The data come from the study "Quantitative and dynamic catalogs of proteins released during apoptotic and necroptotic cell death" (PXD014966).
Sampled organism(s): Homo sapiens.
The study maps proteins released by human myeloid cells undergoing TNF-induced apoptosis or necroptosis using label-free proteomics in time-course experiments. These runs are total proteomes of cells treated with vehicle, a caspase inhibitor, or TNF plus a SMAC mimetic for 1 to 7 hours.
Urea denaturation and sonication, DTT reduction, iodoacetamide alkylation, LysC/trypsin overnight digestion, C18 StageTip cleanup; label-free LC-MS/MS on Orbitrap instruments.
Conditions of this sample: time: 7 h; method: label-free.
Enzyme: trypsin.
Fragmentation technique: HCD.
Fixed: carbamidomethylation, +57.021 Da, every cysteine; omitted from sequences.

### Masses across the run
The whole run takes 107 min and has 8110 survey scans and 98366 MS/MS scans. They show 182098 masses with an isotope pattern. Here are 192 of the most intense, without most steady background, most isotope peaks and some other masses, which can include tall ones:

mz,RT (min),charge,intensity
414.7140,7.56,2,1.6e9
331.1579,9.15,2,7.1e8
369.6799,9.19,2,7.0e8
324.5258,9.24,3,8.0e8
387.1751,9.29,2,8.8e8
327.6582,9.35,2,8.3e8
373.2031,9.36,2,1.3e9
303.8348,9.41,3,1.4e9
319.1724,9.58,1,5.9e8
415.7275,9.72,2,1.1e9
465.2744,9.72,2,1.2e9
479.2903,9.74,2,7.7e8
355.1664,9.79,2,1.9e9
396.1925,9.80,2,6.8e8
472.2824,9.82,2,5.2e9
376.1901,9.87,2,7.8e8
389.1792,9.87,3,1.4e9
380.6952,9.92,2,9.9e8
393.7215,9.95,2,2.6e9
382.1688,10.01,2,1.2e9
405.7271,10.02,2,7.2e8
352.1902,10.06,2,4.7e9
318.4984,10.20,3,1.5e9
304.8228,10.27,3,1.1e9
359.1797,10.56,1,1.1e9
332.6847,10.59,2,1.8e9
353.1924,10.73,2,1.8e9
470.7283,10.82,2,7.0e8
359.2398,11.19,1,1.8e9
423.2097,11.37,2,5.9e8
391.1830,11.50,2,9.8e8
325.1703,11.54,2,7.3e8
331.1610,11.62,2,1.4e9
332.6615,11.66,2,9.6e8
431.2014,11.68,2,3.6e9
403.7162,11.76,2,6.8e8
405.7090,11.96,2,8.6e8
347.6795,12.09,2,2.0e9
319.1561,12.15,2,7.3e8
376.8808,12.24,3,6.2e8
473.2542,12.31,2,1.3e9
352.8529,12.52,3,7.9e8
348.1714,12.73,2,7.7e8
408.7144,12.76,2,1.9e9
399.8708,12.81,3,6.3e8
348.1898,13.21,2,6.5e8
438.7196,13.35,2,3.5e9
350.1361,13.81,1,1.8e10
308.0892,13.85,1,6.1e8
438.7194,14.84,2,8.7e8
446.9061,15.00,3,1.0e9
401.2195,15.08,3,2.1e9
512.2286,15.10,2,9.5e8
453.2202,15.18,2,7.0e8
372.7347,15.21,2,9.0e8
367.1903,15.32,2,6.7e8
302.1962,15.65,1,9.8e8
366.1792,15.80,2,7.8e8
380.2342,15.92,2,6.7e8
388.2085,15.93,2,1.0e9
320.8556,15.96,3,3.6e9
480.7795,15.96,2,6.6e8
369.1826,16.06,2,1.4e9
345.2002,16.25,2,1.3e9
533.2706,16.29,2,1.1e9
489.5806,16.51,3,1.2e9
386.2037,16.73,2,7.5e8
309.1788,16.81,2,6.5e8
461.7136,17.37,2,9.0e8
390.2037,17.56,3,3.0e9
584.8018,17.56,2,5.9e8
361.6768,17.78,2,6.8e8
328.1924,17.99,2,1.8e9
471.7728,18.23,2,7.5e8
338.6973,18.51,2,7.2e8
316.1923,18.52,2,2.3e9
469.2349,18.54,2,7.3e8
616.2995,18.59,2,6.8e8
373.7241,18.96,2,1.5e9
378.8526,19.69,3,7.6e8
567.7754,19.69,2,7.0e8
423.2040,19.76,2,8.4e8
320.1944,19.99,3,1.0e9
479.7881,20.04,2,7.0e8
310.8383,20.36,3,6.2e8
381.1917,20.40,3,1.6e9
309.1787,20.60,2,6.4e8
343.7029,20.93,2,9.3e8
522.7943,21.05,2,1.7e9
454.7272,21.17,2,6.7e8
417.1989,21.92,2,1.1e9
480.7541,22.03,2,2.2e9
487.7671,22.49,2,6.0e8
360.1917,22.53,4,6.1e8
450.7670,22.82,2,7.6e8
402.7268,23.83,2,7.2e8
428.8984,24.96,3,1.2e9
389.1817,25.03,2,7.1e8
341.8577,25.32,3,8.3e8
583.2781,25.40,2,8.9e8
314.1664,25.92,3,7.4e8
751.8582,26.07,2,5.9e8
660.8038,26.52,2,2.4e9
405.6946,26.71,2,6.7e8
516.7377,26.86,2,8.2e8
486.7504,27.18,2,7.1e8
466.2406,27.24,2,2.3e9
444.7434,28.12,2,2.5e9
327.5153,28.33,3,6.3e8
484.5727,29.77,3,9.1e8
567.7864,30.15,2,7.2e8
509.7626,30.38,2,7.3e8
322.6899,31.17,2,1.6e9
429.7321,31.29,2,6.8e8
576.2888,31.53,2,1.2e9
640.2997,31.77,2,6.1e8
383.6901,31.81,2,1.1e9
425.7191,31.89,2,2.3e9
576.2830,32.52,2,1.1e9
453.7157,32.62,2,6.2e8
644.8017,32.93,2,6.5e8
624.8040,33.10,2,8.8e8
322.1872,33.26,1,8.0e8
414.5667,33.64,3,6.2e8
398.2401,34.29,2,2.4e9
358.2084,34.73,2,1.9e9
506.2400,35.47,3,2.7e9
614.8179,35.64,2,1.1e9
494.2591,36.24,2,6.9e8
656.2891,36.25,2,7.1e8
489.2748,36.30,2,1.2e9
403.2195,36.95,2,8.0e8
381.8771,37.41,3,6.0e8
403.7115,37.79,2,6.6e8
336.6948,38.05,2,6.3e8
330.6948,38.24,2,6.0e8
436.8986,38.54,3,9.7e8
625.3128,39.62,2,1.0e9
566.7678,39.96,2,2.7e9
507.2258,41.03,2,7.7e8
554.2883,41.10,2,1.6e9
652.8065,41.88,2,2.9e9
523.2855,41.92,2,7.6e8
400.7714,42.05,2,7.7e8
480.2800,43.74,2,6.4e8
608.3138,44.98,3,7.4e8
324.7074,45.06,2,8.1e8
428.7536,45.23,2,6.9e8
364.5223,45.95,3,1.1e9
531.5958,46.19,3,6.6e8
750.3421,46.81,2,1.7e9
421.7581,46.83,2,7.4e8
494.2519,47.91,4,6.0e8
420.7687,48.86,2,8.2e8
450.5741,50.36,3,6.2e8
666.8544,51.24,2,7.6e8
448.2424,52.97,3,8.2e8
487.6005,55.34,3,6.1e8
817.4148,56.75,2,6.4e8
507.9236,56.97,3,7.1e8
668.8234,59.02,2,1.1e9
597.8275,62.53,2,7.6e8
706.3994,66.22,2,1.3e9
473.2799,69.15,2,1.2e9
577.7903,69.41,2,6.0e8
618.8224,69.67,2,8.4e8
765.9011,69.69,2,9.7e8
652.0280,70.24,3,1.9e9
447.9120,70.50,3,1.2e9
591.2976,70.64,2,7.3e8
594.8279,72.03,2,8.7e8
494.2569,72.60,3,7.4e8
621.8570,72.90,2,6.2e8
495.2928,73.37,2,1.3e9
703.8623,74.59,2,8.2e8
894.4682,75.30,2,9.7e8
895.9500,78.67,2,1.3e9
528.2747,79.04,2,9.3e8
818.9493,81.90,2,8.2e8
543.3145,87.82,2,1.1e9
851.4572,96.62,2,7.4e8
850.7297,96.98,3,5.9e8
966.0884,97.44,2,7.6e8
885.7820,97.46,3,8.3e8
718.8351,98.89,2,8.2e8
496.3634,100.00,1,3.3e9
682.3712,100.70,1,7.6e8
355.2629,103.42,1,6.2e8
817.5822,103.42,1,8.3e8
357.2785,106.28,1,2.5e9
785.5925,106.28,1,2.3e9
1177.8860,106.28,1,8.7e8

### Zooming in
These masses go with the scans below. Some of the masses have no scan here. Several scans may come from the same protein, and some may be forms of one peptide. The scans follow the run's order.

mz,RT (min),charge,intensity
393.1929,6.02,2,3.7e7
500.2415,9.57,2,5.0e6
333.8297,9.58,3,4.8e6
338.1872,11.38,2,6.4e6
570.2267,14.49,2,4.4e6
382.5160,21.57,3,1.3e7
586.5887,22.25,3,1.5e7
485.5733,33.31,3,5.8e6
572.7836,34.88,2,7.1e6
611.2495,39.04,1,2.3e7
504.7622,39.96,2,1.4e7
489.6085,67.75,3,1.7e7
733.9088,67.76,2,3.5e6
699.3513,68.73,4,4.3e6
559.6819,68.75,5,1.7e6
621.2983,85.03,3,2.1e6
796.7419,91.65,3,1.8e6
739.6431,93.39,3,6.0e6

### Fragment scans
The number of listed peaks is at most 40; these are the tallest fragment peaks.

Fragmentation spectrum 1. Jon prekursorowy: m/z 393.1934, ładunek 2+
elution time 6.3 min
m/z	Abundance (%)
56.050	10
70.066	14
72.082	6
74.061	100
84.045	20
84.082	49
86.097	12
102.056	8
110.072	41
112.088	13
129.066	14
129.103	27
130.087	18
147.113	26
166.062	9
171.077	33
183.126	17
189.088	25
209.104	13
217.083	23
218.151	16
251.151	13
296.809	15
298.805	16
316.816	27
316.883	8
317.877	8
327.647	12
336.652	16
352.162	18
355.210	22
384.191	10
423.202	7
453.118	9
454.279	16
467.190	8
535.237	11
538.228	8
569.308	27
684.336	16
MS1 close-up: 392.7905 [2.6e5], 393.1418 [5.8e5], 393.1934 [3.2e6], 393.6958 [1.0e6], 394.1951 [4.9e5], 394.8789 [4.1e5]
Interpreted peaks:
y1	147.113
y2	218.151
y3	355.210
y4	454.279
y5	569.308
y6	684.336
b2	217.083
y1-H2O	129.103
y1-NH3	130.087
a1	74.061
a2	189.088
precursor-H2O++	384.191
int. HA	209.104
int. DVH	352.162
int. DVHA	423.202
int. DDVH	467.190
imm V	72.082
imm K-NH3	84.082
imm H	110.072
Best candidate: TDDVHAK (99%)
From: ATP-dependent RNA helicase DDX1 (DDX1, Q92499)

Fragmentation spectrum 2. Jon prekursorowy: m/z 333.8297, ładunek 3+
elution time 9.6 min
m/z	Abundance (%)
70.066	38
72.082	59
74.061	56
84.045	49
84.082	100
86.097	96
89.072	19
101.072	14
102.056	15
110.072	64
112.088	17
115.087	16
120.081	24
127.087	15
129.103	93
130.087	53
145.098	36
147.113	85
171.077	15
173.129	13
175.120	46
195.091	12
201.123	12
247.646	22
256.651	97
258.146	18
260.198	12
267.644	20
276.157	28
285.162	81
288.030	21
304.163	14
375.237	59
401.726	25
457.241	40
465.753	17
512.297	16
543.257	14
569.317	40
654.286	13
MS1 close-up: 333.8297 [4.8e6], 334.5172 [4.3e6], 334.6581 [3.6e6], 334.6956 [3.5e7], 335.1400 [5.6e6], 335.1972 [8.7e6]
Interpreted peaks:
y1	147.113
y1++	74.061
y2	276.157
y1-H2O	129.103
y1-NH3	130.087
y2-H2O	258.146
a2	145.098
imm V	72.082
imm E-H2O	84.045
imm K-NH3	84.082
imm E	102.056
imm H	110.072
Best candidate: TAADHVEEK (90%)
From: Rab GTPase-binding effector protein 1 (RABEP1, Q15276)

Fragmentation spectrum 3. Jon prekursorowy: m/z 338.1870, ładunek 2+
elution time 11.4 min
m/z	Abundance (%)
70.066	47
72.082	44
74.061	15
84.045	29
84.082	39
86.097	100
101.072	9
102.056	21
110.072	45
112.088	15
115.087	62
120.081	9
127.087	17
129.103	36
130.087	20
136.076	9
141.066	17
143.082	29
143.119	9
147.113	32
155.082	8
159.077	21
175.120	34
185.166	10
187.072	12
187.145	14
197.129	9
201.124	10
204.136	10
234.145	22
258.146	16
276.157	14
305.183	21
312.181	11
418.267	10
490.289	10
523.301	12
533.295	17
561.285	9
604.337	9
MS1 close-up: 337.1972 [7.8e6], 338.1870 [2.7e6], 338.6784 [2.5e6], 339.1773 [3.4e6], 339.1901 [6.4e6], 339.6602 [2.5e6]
Interpreted peaks:
y1	147.113
y2	234.145
y3	305.183
y4	418.267
y5	533.295
y6	604.337
b2	143.082
y1-H2O	129.103
y1-NH3	130.087
y4-NH3++	201.124
y5-H2O++	258.146
a2	115.087
imm K-NH3	84.082
imm L/I	86.097
Best candidate: AADIASK (99%)
From: Probable bifunctional dTTP/UTP pyrophosphatase/methyltransferase protein (ASMTL, O95671)

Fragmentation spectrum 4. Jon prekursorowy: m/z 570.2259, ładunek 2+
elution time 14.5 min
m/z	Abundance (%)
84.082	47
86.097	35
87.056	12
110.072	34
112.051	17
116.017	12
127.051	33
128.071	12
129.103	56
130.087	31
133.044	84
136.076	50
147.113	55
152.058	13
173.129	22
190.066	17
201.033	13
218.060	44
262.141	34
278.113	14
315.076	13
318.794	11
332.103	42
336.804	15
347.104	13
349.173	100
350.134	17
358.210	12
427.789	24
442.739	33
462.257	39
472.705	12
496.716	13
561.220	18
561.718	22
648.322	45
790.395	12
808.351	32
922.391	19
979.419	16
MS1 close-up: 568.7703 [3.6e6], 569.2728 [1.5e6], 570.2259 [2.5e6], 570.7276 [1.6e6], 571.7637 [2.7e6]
Interpreted peaks:
y1	147.113
y2	262.141
y3	349.173
y4	462.257
y6	648.322
y7	808.351
y8	922.391
y9	979.419
b2	218.060
b3	332.103
y1-H2O	129.103
y1-NH3	130.087
b3-NH3	315.076
a1	133.044
a2	190.066
precursor-H2O++	561.220
precursor-NH3++	561.718
int. CGE	347.104
imm K-NH3	84.082
imm L/I	86.097
imm N	87.056
Best candidate: CGNCGEISDK (99%)
From: CXXC motif containing zinc binding protein (CZIB, Q9NWV4)

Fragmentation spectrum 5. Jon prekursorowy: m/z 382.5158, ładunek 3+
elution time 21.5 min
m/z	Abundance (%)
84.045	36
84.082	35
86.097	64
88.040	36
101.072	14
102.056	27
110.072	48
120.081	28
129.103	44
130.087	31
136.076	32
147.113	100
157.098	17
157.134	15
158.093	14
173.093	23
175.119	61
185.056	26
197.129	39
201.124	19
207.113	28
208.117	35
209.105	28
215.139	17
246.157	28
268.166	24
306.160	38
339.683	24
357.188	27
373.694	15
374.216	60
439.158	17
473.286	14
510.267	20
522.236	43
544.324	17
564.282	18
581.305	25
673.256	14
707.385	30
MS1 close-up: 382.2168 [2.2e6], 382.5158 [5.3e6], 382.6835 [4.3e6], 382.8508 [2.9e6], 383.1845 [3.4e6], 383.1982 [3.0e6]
Interpreted peaks:
y1	175.119
y2	246.157
y3	374.216
y4	473.286
y5	544.324
y6	707.385
b4	439.158
b6	673.256
y1-NH3	158.093
y3-NH3	357.188
a1	88.040
imm Q-NH3	84.045
imm Q	101.072
imm H	110.072
imm Y	136.076
Best candidate: DDAHYAVQAR (99%)
From: GTP-binding protein 4 (GTPBP4, Q9BZE4)

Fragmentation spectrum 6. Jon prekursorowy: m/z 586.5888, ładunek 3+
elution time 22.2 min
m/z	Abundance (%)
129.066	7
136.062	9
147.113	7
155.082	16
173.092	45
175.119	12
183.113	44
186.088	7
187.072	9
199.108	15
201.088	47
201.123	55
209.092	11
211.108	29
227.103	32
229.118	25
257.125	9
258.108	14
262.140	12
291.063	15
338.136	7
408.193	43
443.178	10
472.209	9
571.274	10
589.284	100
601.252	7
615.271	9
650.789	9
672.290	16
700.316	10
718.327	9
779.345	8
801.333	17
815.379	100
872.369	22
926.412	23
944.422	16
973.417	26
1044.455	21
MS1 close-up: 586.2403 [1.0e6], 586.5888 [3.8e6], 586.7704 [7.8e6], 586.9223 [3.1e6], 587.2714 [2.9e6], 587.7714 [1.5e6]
Interpreted peaks:
y1	175.119
y3	472.209
y4	601.252
y5	672.290
y6	801.333
y7	872.369
y8	973.417
y9	1044.455
y11++	615.271
y12++	650.789
y15++	779.345
b2	201.088
a2	173.092
int. AGQ	257.125
int. EAG	258.108
Best candidate: AEAGEAGQATAEAECHR (99%)
From: Probable bifunctional dTTP/UTP pyrophosphatase/methyltransferase protein (ASMTL, O95671)
Looks chimeric with: EVEPEPTEDK (2+, m/z 586.77): y1 147.113, b2 229.118, y2 262.140, y5 589.284, y6 718.327, y7 815.379, y8 944.422

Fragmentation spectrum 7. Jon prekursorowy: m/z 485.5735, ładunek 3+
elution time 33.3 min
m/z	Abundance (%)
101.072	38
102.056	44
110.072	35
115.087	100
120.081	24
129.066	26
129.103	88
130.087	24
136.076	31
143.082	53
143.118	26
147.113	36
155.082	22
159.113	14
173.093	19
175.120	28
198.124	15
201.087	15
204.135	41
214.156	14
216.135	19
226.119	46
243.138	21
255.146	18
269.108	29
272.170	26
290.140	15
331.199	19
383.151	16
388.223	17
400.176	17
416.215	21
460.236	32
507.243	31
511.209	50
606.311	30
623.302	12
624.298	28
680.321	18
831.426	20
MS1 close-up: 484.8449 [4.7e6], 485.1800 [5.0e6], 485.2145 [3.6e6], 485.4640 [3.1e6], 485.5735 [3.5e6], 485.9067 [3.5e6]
Interpreted peaks:
y1	147.113
y2	204.135
y5	507.243
y6	606.311
y8	831.426
y8++	416.215
b2	269.108
b3	383.151
b4	511.209
b5	624.298
y1-H2O	129.103
y1-NH3	130.087
imm Q	101.072
imm H	110.072
Best candidate: MHNQIPQVTSDGK (99%)
From: ATP-dependent RNA helicase DDX1 (DDX1, Q92499)

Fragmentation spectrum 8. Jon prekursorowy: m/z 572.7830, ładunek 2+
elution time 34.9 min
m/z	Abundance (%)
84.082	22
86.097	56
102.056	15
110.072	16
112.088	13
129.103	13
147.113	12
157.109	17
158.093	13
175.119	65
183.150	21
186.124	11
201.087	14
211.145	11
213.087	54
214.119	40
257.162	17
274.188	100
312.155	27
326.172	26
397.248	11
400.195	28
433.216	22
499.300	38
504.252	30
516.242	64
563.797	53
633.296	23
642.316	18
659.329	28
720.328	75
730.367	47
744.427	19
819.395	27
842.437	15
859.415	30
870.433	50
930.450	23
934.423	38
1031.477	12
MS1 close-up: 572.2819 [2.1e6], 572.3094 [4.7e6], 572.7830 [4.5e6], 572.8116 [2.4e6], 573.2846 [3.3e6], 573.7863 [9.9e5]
Interpreted peaks:
y1	175.119
y5	433.216
y6	504.252
y7	633.296
y8	720.328
y9	819.395
y10	934.423
y11	1031.477
y11++	516.242
b2	211.145
b3	326.172
y1-H2O	157.109
y1-NH3	158.093
a2	183.150
int. PDV	312.155
imm L/I	86.097
imm E	102.056
imm R-NH3	112.088
Best candidate: LPDVSEAGGSGR (99%)
From: F-BAR domain only protein 1 (FCHO1, O14526)

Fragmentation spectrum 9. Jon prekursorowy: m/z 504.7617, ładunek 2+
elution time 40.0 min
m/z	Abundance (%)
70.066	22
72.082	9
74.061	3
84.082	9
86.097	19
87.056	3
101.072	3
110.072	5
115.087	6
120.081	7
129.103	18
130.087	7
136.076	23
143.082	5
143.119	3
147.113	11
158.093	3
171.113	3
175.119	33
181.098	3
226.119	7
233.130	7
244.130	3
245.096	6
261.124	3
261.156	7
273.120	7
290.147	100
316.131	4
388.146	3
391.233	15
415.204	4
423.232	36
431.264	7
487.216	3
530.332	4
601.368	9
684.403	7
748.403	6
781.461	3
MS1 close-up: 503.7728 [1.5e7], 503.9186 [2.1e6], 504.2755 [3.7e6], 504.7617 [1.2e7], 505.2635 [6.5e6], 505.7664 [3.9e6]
Interpreted peaks:
y1	147.113
y2	261.156
y4	431.264
y5	530.332
y6	601.368
y7	748.403
y8++	423.232
b2	261.124
y1-H2O	129.103
y1-NH3	130.087
y2-NH3	244.130
y7-CH4SO	684.403
y8-CH4SO	781.461
y8-CH4SO++	391.233
a2	233.130
int. PM[Oxidation]A	316.131
int. PM[Oxidation]AV	415.204
imm P	70.066
imm V	72.082
imm K-NH3	84.082
imm L/I	86.097
imm N	87.056
imm Y	136.076
Best candidate: YPM[Oxidation]AVGLNK (99%)
From: Large ribosomal subunit protein eL36 (RPL36, Q9Y3U8)

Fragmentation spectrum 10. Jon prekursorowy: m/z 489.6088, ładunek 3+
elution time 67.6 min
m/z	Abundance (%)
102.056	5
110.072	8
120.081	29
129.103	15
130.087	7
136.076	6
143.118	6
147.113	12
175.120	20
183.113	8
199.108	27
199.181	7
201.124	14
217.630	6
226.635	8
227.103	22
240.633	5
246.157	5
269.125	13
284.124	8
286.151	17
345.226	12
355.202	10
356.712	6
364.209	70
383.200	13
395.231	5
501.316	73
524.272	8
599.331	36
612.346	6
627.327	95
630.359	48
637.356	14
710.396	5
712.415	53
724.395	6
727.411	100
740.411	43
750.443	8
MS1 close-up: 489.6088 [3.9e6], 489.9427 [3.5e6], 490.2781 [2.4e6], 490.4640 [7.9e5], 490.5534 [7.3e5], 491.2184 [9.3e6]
Interpreted peaks:
y1	175.120
y2	246.157
y3	345.226
y5	501.316
y6	630.359
y7	727.411
y7++	364.209
b2	286.151
b4++	240.633
b5	627.327
b6	740.411
y6-H2O	612.346
y7-H2O++	355.202
b2-NH3	269.125
a1	102.056
a5	599.331
a6	712.415
int. PE-CO	199.108
int. PE	227.103
int. PEG	284.124
imm F	120.081
Best candidate: ERPPFIPEGVVAR (99%)
From: GTP-binding protein 4 (GTPBP4, Q9BZE4)

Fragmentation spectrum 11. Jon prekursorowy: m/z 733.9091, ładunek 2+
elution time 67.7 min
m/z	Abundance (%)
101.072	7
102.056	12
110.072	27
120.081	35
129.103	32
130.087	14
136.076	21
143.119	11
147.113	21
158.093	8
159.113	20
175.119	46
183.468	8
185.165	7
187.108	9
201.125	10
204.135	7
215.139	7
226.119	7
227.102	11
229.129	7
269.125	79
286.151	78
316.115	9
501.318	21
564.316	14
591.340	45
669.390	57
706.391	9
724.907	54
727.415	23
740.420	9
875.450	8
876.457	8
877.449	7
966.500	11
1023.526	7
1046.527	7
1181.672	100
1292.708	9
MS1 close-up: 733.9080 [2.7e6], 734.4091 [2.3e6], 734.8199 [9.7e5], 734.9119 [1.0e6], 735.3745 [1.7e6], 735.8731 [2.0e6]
Same neutral mass as scan 10, in a different charge state and at about the same time. The peaks in common include scan 10's b2, b6, y1, y5 and y7.
Interpreted peaks:
y1	175.119
y5	501.318
y7	727.415
y11	1181.672
y11++	591.340
y12++	669.390
b2	286.151
b6	740.420
b8	966.500
b9	1023.526
b12	1292.708
y1-NH3	158.093
y2-NH3	229.129
b2-NH3	269.125
a1	102.056
precursor-H2O++	724.907
int. PE	227.102
imm F	120.081
Best candidate: ERPPFIPEGVVAR (99%)
From: GTP-binding protein 4 (GTPBP4, Q9BZE4)

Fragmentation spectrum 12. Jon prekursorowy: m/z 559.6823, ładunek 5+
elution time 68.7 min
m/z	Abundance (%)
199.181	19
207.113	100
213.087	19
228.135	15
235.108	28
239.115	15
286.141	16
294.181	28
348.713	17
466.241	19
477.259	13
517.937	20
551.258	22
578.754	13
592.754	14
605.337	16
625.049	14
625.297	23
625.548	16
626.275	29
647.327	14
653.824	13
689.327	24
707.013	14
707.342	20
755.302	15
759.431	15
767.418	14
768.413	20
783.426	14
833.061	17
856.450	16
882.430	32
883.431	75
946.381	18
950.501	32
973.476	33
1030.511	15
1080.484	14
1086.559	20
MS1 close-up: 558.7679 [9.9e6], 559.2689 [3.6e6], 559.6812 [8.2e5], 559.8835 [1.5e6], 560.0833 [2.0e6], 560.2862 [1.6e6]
Interpreted peaks:
y2	294.181
y5	689.327
y8	973.476
y9	1086.559
y13+++	517.937
y18+++	707.013
y22+++	833.061
b24+++	883.431
int. THVQ	466.241
y18+++ isotope	707.342
Best candidate: ALLGSYAHSVEDTHVQIGQVHEEFK (90%)
From: F-BAR domain only protein 1 (FCHO1, O14526)

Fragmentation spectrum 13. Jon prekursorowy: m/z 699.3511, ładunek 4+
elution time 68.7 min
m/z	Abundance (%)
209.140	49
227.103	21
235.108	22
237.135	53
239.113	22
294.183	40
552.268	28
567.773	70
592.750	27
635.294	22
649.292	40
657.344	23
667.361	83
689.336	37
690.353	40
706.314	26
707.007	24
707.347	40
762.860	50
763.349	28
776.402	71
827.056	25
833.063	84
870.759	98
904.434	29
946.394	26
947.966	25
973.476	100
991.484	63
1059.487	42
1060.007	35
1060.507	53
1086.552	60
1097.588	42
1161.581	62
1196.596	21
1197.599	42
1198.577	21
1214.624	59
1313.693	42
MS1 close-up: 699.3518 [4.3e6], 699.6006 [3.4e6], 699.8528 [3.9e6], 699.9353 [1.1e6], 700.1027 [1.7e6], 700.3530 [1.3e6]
Same neutral mass as scan 12, in a different charge state and at about the same time. Shared peaks include that scan's y2, y5, y8, y9, y18+++ and y22+++.
Interpreted peaks:
y2	294.183
y4	552.268
y5	689.336
y8	973.476
y9	1086.552
y10	1214.624
y11	1313.693
y11++	657.344
y13++	776.402
y16++	947.966
y17++	991.484
y18++	1060.007
y18+++	707.007
y22+++	833.063
y23+++	870.759
y10-H2O	1196.596
y10-NH3	1197.599
int. HV-CO	209.140
int. YA	235.108
int. HV	237.135
int. TH	239.113
y18+++ isotope	707.347
y18++ isotope	1060.507
Best candidate: ALLGSYAHSVEDTHVQIGQVHEEFK (99%)
From: F-BAR domain only protein 1 (FCHO1, O14526)

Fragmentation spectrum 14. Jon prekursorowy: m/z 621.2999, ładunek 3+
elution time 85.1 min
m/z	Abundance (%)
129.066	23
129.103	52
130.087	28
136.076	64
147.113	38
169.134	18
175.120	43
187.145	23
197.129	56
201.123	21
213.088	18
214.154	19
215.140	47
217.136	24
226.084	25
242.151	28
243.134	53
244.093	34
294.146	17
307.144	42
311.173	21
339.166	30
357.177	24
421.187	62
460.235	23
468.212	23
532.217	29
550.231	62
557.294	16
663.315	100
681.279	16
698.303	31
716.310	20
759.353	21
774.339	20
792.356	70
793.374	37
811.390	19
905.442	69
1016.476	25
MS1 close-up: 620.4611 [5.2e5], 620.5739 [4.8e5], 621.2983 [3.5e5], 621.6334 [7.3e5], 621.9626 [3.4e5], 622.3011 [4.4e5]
Interpreted peaks:
y1	147.113
y2	307.144
y3	421.187
y4	550.231
y5	663.315
y6	792.356
y7	905.442
b2	244.093
b3	357.177
b6	716.310
y1-H2O	129.103
y1-NH3	130.087
y4-H2O	532.217
y8-NH3	1016.476
b2-H2O	226.084
b3-H2O	339.166
b4-H2O	468.212
b6-H2O	698.303
b7-H2O	811.390
int. TL-CO	187.145
int. TL-H2O	197.129
int. LQ-CO	214.154
int. TL	215.140
int. LQ	242.151
int. LE	243.134
Best candidate: ENLEETLQLEIENCK (99%)
From: Rab GTPase-binding effector protein 1 (RABEP1, Q15276)

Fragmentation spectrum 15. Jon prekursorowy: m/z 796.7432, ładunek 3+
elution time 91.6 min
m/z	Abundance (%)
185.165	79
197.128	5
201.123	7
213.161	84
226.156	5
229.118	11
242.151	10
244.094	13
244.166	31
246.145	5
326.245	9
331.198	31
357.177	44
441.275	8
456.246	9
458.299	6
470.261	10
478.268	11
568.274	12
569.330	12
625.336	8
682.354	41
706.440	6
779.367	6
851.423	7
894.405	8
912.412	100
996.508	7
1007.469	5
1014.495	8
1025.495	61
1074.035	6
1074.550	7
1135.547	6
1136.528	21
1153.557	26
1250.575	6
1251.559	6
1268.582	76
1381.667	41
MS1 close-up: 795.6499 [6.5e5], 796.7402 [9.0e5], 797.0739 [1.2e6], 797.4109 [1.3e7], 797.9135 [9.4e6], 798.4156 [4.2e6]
Interpreted peaks:
y8	996.508
y19++	1074.035
b2	242.151
Best candidate: LQEDGLLSNVSHVIVDEVHER (60%); something else (40%)
From: ATP-dependent RNA helicase DHX29 (DHX29, Q7Z478), if the peptide is right

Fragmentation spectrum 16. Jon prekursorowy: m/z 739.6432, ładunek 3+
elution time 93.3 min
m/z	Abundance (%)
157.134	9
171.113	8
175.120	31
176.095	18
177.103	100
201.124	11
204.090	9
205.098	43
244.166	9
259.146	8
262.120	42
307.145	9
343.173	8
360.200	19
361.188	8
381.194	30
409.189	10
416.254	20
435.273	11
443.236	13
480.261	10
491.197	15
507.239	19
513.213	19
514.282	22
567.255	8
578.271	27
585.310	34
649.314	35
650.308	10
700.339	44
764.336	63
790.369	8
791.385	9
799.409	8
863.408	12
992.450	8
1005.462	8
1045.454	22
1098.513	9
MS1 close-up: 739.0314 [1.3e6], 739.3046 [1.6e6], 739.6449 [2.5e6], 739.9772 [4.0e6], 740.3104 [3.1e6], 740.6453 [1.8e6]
Interpreted peaks: no assignments
Best candidate: no confident match

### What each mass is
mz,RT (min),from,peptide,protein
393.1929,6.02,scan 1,TDDVHAK,DDX1
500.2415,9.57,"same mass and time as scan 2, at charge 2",TAADHVEEK,RABEP1
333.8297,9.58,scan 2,TAADHVEEK,RABEP1
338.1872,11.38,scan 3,AADIASK,ASMTL
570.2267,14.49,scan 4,CGNCGEISDK,CZIB
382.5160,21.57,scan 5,DDAHYAVQAR,GTPBP4
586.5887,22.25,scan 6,AEAGEAGQATAEAECHR,ASMTL
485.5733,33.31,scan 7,MHNQIPQVTSDGK,DDX1
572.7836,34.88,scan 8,LPDVSEAGGSGR,FCHO1
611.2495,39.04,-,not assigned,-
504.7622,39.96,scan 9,YPM[Oxidation]AVGLNK,RPL36
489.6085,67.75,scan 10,ERPPFIPEGVVAR,GTPBP4
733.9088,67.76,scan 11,ERPPFIPEGVVAR,GTPBP4
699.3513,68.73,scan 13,ALLGSYAHSVEDTHVQIGQVHEEFK,FCHO1
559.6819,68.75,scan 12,ALLGSYAHSVEDTHVQIGQVHEEFK,FCHO1
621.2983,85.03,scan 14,ENLEETLQLEIENCK,RABEP1
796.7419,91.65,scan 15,LQEDGLLSNVSHVIVDEVHER (uncertain),"DHX29, if the peptide is right"
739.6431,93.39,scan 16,not assigned,-

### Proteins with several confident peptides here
- Scans 1 and 7: 2 peptides of ATP-dependent RNA helicase DDX1 (DDX1, Q92499). These scans cover residues 387-399 and 466-472 of its 740 residues.
- Scans 2 and 14: 2 peptides of Rab GTPase-binding effector protein 1 (RABEP1, Q15276). These scans cover residues 693-701 and 721-735 of its 862 residues.
- Scans 3 and 6: 2 peptides of Probable bifunctional dTTP/UTP pyrophosphatase/methyltransferase protein (ASMTL, O95671). These scans cover residues 260-276 and 321-327 of its 621 residues.
- Scans 5, 10 and 11: 2 peptides of GTP-binding protein 4 (GTPBP4, Q9BZE4). These scans cover residues 372-384 and 535-544 of its 634 residues.
- Scans 8, 12 and 13: 2 peptides of F-BAR domain only protein 1 (FCHO1, O14526). These scans cover residues 213-237 and 820-831 of its 889 residues.